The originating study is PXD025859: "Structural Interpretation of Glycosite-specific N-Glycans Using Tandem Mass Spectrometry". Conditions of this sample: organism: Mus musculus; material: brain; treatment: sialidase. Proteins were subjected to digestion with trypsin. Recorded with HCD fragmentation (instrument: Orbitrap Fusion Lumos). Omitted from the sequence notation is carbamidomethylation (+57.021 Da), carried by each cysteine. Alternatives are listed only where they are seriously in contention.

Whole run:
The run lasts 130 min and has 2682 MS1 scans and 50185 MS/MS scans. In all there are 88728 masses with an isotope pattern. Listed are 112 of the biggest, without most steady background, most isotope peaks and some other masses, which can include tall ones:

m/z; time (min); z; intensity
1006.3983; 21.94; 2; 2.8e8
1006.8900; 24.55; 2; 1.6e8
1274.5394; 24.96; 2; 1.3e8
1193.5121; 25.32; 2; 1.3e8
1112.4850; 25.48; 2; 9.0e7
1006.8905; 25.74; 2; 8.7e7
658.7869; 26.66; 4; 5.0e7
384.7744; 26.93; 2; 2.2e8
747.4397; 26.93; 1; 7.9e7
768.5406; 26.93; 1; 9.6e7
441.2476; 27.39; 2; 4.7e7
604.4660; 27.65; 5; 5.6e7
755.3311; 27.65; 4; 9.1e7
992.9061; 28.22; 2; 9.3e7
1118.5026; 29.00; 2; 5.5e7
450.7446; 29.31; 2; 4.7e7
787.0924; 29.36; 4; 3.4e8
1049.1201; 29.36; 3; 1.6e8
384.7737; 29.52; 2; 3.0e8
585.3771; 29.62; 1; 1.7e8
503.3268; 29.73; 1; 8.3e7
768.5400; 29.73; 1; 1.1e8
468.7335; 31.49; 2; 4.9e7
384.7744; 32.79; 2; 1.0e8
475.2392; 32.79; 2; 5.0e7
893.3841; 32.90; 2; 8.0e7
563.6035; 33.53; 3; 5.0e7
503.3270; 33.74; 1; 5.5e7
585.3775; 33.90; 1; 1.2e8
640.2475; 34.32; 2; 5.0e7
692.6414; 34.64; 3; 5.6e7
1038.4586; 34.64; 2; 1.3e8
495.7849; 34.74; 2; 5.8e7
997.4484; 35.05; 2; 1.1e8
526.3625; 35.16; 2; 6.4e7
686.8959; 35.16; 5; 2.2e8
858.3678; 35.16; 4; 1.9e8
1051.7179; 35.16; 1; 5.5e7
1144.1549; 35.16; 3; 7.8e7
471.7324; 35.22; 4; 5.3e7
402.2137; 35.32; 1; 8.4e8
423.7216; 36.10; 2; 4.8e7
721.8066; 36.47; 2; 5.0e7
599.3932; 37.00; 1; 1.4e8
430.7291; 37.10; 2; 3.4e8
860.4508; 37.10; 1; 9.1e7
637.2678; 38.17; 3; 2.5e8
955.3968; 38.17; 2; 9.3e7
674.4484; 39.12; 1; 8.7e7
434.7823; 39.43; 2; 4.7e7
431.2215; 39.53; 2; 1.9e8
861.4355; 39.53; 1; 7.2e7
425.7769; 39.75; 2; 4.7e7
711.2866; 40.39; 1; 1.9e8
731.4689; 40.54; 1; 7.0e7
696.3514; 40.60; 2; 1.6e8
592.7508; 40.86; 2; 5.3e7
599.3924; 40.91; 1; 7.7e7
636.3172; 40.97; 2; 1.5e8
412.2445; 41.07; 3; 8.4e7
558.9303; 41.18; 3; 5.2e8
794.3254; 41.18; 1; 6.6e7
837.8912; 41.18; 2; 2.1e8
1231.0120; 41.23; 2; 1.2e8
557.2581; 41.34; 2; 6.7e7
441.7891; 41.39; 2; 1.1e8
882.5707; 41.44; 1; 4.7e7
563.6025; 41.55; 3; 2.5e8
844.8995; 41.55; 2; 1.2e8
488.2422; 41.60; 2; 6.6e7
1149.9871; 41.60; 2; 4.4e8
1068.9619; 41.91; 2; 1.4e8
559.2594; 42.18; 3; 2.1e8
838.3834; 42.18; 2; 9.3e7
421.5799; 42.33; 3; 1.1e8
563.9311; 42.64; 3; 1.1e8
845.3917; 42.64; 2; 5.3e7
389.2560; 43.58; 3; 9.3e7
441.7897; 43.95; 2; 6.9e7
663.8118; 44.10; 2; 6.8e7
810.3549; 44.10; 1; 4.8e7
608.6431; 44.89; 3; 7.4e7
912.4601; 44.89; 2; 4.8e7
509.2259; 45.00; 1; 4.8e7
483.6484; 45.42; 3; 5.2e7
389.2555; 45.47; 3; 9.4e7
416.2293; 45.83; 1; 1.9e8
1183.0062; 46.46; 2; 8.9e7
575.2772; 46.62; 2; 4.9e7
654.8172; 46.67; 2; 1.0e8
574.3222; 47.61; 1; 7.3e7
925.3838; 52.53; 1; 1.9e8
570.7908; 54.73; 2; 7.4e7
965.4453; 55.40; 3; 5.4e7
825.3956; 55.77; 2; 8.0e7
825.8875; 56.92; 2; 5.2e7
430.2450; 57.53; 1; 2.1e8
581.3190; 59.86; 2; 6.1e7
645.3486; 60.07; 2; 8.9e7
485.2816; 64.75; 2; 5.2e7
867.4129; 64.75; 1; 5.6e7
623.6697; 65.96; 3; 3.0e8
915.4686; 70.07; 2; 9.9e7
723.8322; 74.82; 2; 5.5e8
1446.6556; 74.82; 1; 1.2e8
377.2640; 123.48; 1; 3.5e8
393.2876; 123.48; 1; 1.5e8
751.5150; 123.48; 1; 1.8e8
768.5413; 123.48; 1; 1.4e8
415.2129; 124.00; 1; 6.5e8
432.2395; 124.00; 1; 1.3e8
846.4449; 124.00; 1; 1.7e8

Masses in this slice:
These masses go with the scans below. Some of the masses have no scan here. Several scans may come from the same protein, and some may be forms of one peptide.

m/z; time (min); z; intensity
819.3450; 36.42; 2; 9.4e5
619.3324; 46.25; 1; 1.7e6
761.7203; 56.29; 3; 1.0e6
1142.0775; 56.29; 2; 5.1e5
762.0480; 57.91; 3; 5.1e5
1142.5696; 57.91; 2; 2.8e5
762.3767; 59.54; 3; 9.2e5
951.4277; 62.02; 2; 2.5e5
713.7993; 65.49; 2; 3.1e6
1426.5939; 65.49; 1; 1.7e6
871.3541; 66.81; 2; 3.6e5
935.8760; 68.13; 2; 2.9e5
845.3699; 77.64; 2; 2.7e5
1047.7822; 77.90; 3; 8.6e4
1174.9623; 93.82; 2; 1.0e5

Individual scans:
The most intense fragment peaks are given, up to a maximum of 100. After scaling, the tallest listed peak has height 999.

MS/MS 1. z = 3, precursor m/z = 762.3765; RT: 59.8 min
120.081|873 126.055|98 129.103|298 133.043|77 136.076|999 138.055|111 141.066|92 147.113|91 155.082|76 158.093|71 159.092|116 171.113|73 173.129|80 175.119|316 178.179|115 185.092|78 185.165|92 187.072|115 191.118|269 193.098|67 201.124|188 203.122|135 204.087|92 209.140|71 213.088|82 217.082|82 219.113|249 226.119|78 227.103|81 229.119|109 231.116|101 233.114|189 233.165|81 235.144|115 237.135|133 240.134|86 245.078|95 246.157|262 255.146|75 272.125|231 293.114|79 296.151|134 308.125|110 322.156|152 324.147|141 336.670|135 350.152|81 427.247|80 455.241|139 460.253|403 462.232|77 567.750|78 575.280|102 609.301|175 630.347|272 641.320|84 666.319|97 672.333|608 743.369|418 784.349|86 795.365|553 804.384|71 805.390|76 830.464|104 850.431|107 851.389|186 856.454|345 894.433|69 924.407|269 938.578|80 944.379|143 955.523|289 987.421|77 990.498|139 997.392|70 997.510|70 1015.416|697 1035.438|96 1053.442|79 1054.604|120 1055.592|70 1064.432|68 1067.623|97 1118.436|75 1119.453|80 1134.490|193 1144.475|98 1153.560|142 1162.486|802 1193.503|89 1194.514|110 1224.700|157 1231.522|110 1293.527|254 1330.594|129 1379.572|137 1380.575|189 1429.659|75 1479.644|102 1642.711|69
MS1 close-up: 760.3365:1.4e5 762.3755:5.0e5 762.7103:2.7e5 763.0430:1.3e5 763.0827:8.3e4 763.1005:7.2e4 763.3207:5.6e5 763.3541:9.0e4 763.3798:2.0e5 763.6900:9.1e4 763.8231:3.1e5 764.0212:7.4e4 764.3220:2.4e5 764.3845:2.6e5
Ion assignments:
175.119  y1
460.253  y4
575.280  y5
672.333  y6
336.670  y6^2
743.369  y7
856.454  y8
955.523  y9
1224.700  y12
308.125  b3
1118.436  b11
1231.522  b12
1330.594  b13
1429.659  b14
158.093  y1-17
255.146  y2-17
272.125  int(Q[+0.9840]AA)
136.076  Y immonium
Sequence: SGYQ[+0.9840]Q[+0.9840]AASEHGLVVIAPDTSPR (fairly high, 90%)

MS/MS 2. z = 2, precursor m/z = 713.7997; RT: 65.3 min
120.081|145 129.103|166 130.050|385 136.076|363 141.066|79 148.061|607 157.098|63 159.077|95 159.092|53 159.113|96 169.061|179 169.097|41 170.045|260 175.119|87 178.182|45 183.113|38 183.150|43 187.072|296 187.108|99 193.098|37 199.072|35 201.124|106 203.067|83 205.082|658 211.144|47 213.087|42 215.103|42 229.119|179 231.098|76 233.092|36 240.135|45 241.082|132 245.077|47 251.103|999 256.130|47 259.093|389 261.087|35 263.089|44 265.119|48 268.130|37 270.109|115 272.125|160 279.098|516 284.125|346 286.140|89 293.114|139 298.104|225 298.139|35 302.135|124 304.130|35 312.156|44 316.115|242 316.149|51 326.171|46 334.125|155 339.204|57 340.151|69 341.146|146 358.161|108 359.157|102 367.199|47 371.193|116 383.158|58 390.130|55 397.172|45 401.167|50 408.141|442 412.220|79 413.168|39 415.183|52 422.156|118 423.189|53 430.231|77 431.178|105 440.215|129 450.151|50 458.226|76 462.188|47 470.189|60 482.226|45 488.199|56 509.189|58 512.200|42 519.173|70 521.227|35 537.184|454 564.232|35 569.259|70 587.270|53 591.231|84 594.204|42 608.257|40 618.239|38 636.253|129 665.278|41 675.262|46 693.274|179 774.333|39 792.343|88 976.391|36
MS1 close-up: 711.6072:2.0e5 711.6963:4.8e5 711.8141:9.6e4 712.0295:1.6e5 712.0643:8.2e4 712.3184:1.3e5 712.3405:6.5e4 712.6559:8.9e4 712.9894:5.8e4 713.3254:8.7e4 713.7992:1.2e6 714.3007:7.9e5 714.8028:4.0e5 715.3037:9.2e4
Ion assignments:
148.061  y1
205.082  y2
334.125  y3
279.098  b2
408.141  b3
537.184  b4
636.253  b5
693.274  b6
792.343  b7
130.050  y1-18
187.072  y2-18
316.115  y3-18
415.183  y4-18
261.087  b2-18
390.130  b3-18
519.173  b4-18
618.239  b5-18
675.262  b6-18
774.333  b7-18
976.391  b9-18
251.103  a2
509.189  a4
608.257  a5
665.278  a6
129.103  int(VG-28)
157.098  int(VG)
159.113  int(SV-28)
169.097  int(SV-18)
187.108  int(SV)
201.124  int(EV-28)
203.067  int(DS)
215.103  int(VD)
229.119  int(EV)
231.098  int(EE-28)
241.082  int(EE-18)
259.093  int(EE)
265.119  int(YE-28)
268.130  int(EVG-18)
272.125  int(GVD)
284.125  int(VDS-18)
286.140  int(EVG)
293.114  int(YE)
298.139  int(SVE-18)
302.135  int(VDS)
316.149  int(SVE)
340.151  int(EEV-18)
358.161  int(EEV)
359.157  int(GVDS)
371.193  int(VGVD)
422.156  int(YEE)
431.178  int(DSVE)
521.227  int(YEEV)
136.076  Y immonium
Sequence: DYEEVGVDSVEGE (high, 99%)

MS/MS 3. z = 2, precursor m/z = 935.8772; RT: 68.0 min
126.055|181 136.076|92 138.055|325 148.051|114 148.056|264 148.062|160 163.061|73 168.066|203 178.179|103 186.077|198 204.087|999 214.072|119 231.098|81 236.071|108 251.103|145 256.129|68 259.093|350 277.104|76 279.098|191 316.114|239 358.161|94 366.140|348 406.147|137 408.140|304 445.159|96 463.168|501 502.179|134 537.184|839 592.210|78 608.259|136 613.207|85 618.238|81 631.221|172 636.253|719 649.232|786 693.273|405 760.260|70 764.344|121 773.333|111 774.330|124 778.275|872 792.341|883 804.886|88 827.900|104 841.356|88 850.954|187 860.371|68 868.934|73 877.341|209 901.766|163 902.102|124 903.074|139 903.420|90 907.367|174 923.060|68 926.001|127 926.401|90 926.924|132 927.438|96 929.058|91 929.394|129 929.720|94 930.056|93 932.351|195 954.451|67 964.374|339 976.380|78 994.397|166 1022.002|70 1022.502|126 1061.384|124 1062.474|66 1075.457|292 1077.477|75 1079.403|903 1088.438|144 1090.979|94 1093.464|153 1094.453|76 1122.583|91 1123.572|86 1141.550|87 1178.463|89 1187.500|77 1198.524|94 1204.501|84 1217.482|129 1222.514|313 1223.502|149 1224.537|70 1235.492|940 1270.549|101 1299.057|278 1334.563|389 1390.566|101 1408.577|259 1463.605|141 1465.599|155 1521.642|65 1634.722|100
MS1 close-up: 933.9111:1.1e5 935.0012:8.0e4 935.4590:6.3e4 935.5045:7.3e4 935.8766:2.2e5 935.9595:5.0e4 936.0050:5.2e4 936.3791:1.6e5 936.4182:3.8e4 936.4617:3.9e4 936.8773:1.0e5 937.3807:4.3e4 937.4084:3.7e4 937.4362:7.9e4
Against scan 2, the neutral mass is about 444.15 Da heavier. Shared peaks include that scan's b2, b3, b4, b5, b6, b7 and y1. Shifted by that mass: that scan's y2 to 649.232 (y6 here), y3 to 778.275 (y7 here).
Ion assignments:
148.062  y1
277.104  y2
406.147  y3
463.168  y4
592.210  y5
649.232  y6
778.275  y7
877.341  y8
964.374  y9
1079.403  y10
1178.463  y11
1235.492  y12
1334.563  y13
1463.605  y14
279.098  b2
408.140  b3
537.184  b4
636.253  b5
693.273  b6
792.341  b7
907.367  b8
994.397  b9
1093.464  b10
1222.514  b11
1408.577  b13
1465.599  b14
259.093  y2-18
445.159  y4-18
631.221  y6-18
760.260  y7-18
1061.384  y10-18
1217.482  y12-18
618.238  b5-18
774.330  b7-18
1075.457  b10-18
1204.501  b11-18
1390.566  b13-18
251.103  a2
608.259  a5
764.344  a7
316.114  int(EGE)
358.161  int(EEV)
136.076  Y immonium
Sequence: DYEEVGVDSVEGEGEEE (high, 99%)

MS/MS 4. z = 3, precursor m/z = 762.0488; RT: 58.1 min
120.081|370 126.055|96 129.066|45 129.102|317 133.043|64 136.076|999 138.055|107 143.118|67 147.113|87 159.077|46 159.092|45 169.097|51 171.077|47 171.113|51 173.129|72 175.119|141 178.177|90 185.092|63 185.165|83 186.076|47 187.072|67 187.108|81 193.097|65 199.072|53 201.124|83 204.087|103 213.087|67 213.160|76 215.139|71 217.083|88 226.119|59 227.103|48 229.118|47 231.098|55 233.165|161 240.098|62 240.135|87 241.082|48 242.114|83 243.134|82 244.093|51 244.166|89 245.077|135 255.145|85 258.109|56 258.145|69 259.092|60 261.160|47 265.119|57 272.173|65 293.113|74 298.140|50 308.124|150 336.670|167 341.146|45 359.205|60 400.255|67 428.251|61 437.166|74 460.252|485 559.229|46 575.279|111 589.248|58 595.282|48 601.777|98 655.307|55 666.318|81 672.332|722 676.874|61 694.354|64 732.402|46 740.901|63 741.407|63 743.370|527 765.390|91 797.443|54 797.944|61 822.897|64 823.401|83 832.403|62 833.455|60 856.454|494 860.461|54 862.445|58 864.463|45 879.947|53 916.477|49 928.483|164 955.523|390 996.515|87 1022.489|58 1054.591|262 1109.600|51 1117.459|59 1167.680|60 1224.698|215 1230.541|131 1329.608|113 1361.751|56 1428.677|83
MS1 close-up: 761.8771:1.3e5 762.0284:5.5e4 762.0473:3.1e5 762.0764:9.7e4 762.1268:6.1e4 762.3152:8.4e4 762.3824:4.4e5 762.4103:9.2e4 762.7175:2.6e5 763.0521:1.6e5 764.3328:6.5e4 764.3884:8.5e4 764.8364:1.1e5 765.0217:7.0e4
Relative to scan 1, this peptide measures about 0.98 Da lighter. Shared peaks include scan 1's y4, y5, y6, y6^2, y7, y8, y9 and y12. Shifted by that mass: scan 1's b11 to 1117.459, b12 to 1230.541, b13 to 1329.608, b14 to 1428.677.
Ion assignments:
175.119  y1
272.173  y2
359.205  y3
460.252  y4
575.279  y5
672.332  y6
336.670  y6^2
743.370  y7
856.454  y8
955.523  y9
1054.591  y10
1167.680  y11
1224.698  y12
1361.751  y13
860.461  y17^2
308.124  b3
437.166  b4
1117.459  b11
559.229  b11^2
1230.541  b12
1329.608  b13
1428.677  b14
255.145  y2-17
655.307  y6-17
143.118  int(GL-28)
159.077  int(AS)
169.097  int(AP)
171.113  int(GL)
185.092  int(SP)
185.165  int(LV-28)
199.072  int(SE-18)
213.087  int(PD)
213.160  int(LV)
217.083  int(SE)
258.109  int(Q[+0.9840]Q)
265.119  int(YQ[+0.9840]-28)
293.113  int(YQ[+0.9840])
136.076  Y immonium
Sequence: SGYQ[+0.9840]QAASEHGLVVIAPDTSPR (fairly high, 85%); alternatively SGYQQ[+0.9840]AASEHGLVVIAPDTSPR (very low, 10%)

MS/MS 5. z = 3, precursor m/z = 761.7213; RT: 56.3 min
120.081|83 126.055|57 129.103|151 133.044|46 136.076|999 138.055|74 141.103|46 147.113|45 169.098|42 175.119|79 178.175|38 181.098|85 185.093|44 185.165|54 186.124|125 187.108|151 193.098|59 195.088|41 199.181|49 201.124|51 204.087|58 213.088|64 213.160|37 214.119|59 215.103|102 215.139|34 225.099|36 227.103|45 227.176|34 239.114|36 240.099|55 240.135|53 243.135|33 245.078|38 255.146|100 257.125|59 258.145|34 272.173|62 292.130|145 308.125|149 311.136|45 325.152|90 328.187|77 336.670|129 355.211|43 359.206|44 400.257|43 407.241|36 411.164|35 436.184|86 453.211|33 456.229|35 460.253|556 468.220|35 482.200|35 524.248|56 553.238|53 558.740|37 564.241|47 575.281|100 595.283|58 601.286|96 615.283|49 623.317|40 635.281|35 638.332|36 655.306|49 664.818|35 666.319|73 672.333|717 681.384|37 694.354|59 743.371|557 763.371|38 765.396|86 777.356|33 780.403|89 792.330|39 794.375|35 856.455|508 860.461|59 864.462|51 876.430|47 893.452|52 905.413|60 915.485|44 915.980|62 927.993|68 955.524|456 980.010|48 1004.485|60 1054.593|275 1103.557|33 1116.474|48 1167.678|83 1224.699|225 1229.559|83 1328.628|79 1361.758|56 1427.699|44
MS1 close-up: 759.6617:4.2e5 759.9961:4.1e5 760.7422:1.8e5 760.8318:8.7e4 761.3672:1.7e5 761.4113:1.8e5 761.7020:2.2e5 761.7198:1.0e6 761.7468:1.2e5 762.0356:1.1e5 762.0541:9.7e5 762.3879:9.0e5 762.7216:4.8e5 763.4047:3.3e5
Relative to scan 4, this peptide measures about 0.98 Da lighter. Recurring here: that scan's y7, y8, y9, y10, y11, y12, y13 and y17^2. Shifted by that mass, divided by the ion's charge: scan 4's b4 to 436.184, b11 to 1116.474, b11^2 to 558.740, b12 to 1229.559, b13 to 1328.628.
Ion assignments:
175.119  y1
272.173  y2
359.206  y3
460.253  y4
575.281  y5
672.333  y6
336.670  y6^2
743.371  y7
856.455  y8
955.524  y9
1054.593  y10
1167.678  y11
1224.699  y12
1361.758  y13
681.384  y13^2
860.461  y17^2
308.125  b3
436.184  b4
564.241  b5
635.281  b6
1116.474  b11
558.740  b11^2
1229.559  b12
615.283  b12^2
1328.628  b13
664.818  b13^2
1427.699  b14
255.146  y2-17
655.306  y6-17
915.485  y18-18^2
915.980  y18-17^2
980.010  y19-17^2
141.103  int(AP-28)
169.098  int(AP)
185.093  int(SP)
185.165  int(LV-28)
195.088  int(HG)
213.088  int(PD)
213.160  int(LV)
257.125  int(QQ)
292.130  int(YQ)
407.241  int(HGLV)
411.164  int(SEHG)
136.076  Y immonium
Sequence: SGYQQAASEHGLVVIAPDTSPR (high, 99%)

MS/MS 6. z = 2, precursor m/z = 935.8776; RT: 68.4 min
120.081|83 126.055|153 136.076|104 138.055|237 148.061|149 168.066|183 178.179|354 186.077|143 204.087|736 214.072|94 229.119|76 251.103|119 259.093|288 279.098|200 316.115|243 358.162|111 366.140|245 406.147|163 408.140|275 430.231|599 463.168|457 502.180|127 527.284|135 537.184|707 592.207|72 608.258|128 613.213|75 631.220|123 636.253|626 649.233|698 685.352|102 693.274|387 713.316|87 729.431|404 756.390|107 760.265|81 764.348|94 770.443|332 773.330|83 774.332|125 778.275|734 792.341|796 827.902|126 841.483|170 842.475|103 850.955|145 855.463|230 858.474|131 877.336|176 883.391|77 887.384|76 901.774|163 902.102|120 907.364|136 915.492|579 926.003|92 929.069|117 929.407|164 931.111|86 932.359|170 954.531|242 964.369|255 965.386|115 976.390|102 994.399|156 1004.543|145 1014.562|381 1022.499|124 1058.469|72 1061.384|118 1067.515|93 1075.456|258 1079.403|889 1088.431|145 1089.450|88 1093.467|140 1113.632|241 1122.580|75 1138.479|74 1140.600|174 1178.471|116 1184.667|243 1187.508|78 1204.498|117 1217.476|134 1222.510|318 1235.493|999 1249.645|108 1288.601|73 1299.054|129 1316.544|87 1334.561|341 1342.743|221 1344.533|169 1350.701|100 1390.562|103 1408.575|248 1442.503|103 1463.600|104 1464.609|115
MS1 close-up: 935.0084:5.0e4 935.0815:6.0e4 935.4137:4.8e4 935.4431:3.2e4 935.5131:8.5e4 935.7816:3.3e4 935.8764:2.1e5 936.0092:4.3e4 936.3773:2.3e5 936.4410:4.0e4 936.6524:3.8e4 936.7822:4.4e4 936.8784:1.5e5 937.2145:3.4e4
The same precursor as scan 3 and at about the same time. Recurring here: scan 3's y7, y8, y9, y10, y11, y12, y13 and y14.
Ion assignments:
148.061  y1
406.147  y3
463.168  y4
592.207  y5
649.233  y6
778.275  y7
877.336  y8
964.369  y9
1079.403  y10
1178.471  y11
1235.493  y12
1334.561  y13
1463.600  y14
279.098  b2
408.140  b3
537.184  b4
636.253  b5
693.274  b6
792.341  b7
907.364  b8
994.399  b9
1093.467  b10
1222.510  b11
1408.575  b13
259.093  y2-18
631.220  y6-18
760.265  y7-18
1061.384  y10-18
1217.476  y12-18
1316.544  y13-18
774.332  b7-18
976.390  b9-18
1075.456  b10-18
1204.498  b11-18
1390.562  b13-18
251.103  a2
608.258  a5
764.348  a7
229.119  int(EV)
316.115  int(EGE)
358.162  int(EEV)
136.076  Y immonium
1464.609  y14 isotope
Sequence: DYEEVGVDSVEGEGEEE (high, 99%)

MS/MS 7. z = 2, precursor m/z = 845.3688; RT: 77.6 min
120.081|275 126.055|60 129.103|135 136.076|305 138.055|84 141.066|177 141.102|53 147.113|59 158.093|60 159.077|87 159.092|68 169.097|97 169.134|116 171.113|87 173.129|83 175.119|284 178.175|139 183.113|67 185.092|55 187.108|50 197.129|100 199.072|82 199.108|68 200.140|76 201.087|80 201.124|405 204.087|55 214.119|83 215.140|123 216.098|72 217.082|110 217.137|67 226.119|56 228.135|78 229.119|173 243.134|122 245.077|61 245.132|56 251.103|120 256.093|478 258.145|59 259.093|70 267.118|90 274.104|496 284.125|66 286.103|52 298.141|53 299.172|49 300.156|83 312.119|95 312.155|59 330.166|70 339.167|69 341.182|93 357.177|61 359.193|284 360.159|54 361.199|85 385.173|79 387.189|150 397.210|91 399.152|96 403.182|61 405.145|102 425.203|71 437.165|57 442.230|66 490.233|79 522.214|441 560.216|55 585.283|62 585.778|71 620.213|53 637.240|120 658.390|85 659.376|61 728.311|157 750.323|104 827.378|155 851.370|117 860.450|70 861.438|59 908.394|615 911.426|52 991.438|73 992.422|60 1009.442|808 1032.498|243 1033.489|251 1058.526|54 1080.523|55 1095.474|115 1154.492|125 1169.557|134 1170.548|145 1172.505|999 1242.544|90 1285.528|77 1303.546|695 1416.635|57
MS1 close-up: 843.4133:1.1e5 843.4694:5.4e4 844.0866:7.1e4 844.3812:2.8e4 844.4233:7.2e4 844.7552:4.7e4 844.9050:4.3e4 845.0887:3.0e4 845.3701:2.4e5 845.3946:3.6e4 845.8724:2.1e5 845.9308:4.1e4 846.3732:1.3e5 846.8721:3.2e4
Ion assignments: none made
Sequence: no reliable match

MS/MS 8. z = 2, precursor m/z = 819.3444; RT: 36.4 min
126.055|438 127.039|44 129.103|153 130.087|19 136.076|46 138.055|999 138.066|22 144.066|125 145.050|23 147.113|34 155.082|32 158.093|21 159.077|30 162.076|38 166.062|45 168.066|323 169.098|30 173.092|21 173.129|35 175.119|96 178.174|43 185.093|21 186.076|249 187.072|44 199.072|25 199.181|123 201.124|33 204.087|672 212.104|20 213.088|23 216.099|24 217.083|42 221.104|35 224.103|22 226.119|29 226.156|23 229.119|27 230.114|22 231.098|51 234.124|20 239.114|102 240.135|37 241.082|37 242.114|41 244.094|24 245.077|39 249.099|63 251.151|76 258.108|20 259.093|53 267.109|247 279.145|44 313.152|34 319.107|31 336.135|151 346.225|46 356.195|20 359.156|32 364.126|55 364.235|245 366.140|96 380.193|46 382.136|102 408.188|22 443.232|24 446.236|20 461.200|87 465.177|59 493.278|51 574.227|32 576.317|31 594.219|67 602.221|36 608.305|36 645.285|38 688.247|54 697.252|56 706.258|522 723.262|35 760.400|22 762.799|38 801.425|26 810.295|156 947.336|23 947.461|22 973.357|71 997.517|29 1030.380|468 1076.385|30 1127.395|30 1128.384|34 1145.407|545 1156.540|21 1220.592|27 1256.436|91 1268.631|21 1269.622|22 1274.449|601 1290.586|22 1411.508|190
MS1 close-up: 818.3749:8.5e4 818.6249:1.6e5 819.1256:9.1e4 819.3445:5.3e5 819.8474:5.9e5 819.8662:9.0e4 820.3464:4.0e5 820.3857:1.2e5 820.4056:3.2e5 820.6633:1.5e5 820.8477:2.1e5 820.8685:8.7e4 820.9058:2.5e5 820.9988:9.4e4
Ion assignments: none made
Sequence: none found

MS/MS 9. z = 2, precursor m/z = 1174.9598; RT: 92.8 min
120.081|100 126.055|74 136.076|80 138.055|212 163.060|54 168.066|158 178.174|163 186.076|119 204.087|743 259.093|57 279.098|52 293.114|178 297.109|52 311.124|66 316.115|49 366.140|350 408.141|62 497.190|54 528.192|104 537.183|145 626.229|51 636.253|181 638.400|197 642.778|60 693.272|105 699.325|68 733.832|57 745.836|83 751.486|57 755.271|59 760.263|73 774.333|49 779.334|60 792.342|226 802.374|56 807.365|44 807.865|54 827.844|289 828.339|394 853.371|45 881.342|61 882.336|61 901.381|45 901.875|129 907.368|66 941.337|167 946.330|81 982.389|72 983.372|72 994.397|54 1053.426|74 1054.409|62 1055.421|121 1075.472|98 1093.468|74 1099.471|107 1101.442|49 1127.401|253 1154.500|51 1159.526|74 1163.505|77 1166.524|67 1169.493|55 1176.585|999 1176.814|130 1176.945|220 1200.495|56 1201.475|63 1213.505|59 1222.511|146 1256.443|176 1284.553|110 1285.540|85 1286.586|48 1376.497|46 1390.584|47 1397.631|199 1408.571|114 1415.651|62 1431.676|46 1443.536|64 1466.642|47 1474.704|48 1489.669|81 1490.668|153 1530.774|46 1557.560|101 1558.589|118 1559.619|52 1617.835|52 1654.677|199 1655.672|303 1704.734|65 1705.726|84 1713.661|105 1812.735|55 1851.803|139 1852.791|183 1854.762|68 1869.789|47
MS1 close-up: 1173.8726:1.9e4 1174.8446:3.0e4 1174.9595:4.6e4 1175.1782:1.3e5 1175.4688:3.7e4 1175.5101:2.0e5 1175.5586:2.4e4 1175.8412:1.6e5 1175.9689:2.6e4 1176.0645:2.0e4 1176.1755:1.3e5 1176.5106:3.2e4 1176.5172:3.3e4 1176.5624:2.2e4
Compared with scan 6, this peptide measures about 478.16 Da heavier. The peaks in common include scan 6's b5, b6, b7, b8, b9, b10, b11 and b13. Shifted by that mass: that scan's y1 to 626.229 (y5 here), y4 to 941.337 (y8 here), y6 to 1127.401 (y10 here), y7 to 1256.443 (y11 here), y10 to 1557.560 (y14 here).
Ion assignments:
311.124  y2
497.190  y4
626.229  y5
755.271  y6
941.337  y8
1127.401  y10
1256.443  y11
1557.560  y14
1713.661  y16
1812.735  y17
279.098  b2
408.141  b3
537.183  b4
636.253  b5
693.272  b6
792.342  b7
907.368  b8
994.397  b9
1093.468  b10
1222.511  b11
1408.571  b13
293.114  y2-18
774.333  b7-18
316.115  int(EGE)
136.076  Y immonium
Sequence: DYEEVGVDSVEGEGEEEGEEY (high, 99%)

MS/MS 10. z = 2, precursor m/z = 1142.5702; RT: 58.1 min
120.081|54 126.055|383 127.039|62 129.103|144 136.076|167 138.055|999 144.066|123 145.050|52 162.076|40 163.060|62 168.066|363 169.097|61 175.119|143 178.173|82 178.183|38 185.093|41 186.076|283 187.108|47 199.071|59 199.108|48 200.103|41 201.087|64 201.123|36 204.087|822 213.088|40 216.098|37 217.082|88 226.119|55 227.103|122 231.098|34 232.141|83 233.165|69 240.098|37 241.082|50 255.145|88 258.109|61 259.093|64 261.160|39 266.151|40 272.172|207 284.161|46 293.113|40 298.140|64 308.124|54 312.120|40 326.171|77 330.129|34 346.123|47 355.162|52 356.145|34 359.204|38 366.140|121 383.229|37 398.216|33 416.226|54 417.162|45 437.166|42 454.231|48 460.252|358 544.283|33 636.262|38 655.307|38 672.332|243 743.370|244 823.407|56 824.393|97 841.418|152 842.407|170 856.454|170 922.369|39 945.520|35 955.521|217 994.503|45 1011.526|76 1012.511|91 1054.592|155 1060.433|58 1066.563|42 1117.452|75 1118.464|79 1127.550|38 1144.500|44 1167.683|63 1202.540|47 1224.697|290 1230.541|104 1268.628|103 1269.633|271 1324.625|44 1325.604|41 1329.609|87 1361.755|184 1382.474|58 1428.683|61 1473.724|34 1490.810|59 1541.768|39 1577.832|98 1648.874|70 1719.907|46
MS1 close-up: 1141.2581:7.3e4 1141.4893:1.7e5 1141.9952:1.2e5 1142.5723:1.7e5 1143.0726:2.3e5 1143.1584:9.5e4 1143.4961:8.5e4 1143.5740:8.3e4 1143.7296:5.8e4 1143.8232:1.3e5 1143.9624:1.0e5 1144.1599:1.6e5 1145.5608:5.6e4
The same neutral mass as scan 4, in a different charge state and at about the same time. Shared peaks include scan 4's y6, y7, y8, y9, y10, y11, y12 and y13.
Ion assignments:
175.119  y1
272.172  y2
359.204  y3
460.252  y4
672.332  y6
743.370  y7
856.454  y8
955.521  y9
1054.592  y10
1167.683  y11
1224.697  y12
1361.755  y13
1490.810  y14
1577.832  y15
1648.874  y16
1719.907  y17
308.124  b3
437.166  b4
636.262  b6
1060.433  b10
1117.452  b11
1230.541  b12
1329.609  b13
1428.683  b14
1541.768  b15
255.145  y2-17
655.307  y6-17
1202.540  a12
136.076  Y immonium
1118.464  b11 isotope
Sequence: SGYQ[+0.9840]QAASEHGLVVIAPDTSPR (fairly high, 95%)

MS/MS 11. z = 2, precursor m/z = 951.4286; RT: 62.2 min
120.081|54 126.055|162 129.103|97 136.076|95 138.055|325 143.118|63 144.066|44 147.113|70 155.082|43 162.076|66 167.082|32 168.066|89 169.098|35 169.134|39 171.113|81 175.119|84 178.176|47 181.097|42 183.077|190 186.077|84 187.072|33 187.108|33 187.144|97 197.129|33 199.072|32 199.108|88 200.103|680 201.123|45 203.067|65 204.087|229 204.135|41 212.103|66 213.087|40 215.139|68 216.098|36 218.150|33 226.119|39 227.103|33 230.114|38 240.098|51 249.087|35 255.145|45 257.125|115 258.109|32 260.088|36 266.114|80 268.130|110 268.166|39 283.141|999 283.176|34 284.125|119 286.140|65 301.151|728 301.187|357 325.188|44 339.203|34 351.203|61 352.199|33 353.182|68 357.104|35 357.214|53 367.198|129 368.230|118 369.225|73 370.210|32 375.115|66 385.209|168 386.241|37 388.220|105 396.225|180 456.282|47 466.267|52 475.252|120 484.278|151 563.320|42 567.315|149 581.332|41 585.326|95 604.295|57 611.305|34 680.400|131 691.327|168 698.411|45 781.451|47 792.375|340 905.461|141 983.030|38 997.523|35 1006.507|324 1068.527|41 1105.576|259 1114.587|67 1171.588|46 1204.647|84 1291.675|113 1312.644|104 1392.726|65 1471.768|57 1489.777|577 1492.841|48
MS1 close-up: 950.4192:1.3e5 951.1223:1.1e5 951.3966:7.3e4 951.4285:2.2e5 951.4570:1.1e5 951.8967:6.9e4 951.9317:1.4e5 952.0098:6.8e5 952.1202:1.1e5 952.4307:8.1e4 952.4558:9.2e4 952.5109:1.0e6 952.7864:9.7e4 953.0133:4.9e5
Ion assignments:
147.113  y1
218.150  y2
611.305  y5
1068.527  y9
1312.644  y11
203.067  b2
260.088  b3
375.115  b4
129.103  y1-18
201.123  y2-17
357.104  b4-18
120.081  F immonium
136.076  Y immonium
Sequence: SDGDSQPFSLQETYEAK (medium, 65%)

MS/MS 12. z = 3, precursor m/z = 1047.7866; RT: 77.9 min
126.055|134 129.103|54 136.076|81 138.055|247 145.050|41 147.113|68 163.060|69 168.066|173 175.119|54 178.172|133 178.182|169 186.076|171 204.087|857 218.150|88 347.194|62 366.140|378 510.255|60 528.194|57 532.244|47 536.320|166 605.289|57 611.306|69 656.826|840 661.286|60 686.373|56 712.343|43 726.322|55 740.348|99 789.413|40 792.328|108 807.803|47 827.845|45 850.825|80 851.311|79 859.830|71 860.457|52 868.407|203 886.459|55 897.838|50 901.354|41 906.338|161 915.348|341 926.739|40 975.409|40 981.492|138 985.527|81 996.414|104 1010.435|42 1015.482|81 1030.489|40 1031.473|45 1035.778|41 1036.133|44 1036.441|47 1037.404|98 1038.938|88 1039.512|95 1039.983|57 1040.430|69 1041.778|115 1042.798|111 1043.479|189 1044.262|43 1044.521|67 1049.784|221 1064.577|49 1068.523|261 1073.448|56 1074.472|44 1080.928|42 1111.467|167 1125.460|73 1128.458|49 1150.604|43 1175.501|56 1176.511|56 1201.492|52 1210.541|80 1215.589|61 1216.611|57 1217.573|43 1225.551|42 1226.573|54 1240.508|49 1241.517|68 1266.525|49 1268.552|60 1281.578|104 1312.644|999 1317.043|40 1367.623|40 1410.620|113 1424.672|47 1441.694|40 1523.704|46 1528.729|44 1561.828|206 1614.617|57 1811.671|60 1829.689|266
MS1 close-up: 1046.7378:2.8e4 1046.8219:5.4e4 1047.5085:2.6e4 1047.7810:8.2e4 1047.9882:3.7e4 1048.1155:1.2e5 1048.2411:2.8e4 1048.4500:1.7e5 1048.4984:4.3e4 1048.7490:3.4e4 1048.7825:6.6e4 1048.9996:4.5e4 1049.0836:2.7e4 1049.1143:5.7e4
Ion assignments: none made
Sequence: unassigned

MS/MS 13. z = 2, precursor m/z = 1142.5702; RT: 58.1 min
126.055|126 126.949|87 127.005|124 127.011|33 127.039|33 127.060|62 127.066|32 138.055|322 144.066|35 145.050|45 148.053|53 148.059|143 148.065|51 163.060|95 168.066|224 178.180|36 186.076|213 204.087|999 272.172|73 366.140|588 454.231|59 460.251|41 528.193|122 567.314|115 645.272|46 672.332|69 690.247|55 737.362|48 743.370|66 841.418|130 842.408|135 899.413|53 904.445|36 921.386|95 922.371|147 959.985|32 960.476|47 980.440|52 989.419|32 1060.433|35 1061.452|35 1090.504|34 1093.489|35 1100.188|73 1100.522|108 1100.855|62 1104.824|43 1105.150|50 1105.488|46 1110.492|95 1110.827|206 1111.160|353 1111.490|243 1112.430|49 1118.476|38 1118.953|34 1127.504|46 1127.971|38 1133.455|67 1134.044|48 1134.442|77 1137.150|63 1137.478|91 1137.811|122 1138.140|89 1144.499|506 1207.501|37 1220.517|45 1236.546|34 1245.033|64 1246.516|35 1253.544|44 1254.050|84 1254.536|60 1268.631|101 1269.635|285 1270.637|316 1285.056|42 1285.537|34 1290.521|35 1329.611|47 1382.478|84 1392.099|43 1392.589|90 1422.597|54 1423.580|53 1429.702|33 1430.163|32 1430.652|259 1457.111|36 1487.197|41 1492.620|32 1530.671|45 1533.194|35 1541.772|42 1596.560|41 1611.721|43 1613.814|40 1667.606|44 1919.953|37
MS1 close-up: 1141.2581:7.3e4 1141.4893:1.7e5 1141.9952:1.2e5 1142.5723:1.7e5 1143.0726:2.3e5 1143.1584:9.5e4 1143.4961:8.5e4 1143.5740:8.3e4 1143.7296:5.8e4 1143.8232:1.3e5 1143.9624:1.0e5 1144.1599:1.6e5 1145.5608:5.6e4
Ion assignments:
272.172  y2
460.251  y4
672.332  y6
743.370  y7
1060.433  b10
1329.611  b13
1541.772  b15
1134.044  prec-17^2
Sequence: SGYQQ[+0.9840]AASEHGLVVIAPDTSPR (very low, 15%); alternatively SGYQ[+0.9840]QAASEHGLVVIAPDTSPR (very low, 10%)

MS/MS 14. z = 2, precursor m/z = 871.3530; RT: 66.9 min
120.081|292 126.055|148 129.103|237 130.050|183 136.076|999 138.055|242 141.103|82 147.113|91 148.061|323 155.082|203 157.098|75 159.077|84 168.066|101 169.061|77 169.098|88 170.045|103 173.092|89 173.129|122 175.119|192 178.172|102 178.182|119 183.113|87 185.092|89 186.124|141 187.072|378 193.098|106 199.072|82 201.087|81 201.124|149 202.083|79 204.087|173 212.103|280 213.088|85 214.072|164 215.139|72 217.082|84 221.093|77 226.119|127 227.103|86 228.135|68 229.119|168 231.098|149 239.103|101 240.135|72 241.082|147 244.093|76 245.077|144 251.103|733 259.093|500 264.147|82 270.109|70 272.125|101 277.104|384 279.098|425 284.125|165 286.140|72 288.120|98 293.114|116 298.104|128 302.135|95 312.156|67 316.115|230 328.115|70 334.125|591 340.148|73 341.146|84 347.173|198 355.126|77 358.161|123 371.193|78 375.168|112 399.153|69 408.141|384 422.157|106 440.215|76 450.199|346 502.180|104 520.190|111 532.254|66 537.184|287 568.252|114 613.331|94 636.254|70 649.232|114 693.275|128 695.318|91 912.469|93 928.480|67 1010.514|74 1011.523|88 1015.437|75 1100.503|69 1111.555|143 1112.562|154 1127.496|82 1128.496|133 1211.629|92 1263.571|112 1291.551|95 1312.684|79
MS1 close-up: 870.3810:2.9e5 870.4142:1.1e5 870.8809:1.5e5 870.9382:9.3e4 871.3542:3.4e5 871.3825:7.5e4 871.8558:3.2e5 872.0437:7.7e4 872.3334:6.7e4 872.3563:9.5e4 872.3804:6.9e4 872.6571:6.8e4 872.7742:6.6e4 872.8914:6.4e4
Compared with scan 3, the neutral mass is about 129.05 Da lighter. Shared peaks include that scan's b2, b3, b4, b5, b6, y1 and y2. Shifted by that mass: scan 3's y4 to 334.125 (y3 here), y6 to 520.190 (y5 here), y7 to 649.232 (y6 here).
Ion assignments:
148.061  y1
277.104  y2
334.125  y3
520.190  y5
649.232  y6
279.098  b2
408.141  b3
537.184  b4
636.254  b5
693.275  b6
130.050  y1-18
259.093  y2-18
316.115  y3-18
502.180  y5-18
251.103  a2
244.093  int(GEG)
272.125  int(GVD)
284.125  int(VDS-18)
286.140  int(EVG)
302.135  int(VDS)
340.148  int(EEV-18)
358.161  int(EEV)
371.193  int(VGVD)
422.157  int(YEE)
136.076  Y immonium
Sequence: DYEEVGVDSVEGEGEE (high, 99%)

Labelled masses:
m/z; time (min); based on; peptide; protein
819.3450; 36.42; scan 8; unlabelled; -
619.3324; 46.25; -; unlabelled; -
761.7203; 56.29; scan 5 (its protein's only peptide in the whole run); SGYQQAASEHGLVVIAPDTSPR; Esd (rests on one peptide)
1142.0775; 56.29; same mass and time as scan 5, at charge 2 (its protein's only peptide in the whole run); SGYQQAASEHGLVVIAPDTSPR; Esd (rests on one peptide)
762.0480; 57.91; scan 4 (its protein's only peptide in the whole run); SGYQ[+0.9840]QAASEHGLVVIAPDTSPR (site uncertain); Esd (rests on one peptide)
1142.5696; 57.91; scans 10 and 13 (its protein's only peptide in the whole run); SGYQ[+0.9840]QAASEHGLVVIAPDTSPR; Esd (rests on one peptide)
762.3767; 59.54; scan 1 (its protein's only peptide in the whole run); SGYQ[+0.9840]Q[+0.9840]AASEHGLVVIAPDTSPR; Esd (rests on one peptide)
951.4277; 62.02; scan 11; SDGDSQPFSLQETYEAK (uncertain); Septin8, if the peptide is right
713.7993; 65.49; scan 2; DYEEVGVDSVEGE; Tuba1a (or a close relative)
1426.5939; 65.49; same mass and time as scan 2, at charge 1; DYEEVGVDSVEGE; Tuba1a (or a close relative)
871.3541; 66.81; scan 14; DYEEVGVDSVEGEGEE; Tuba1a (or a close relative)
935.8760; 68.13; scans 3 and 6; DYEEVGVDSVEGEGEEE; Tuba1a (or a close relative)
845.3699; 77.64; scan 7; unlabelled; -
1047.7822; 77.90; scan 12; unlabelled; -
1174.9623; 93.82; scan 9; DYEEVGVDSVEGEGEEEGEEY; Tuba1a (or a close relative)

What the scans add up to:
- Scans 2, 3, 6, 9 and 14: 4 peptides of Tubulin alpha-1A chain (Tuba1a, P68369). These scans cover residues 431-451 of its 451 residues. Each could also come from a close relative.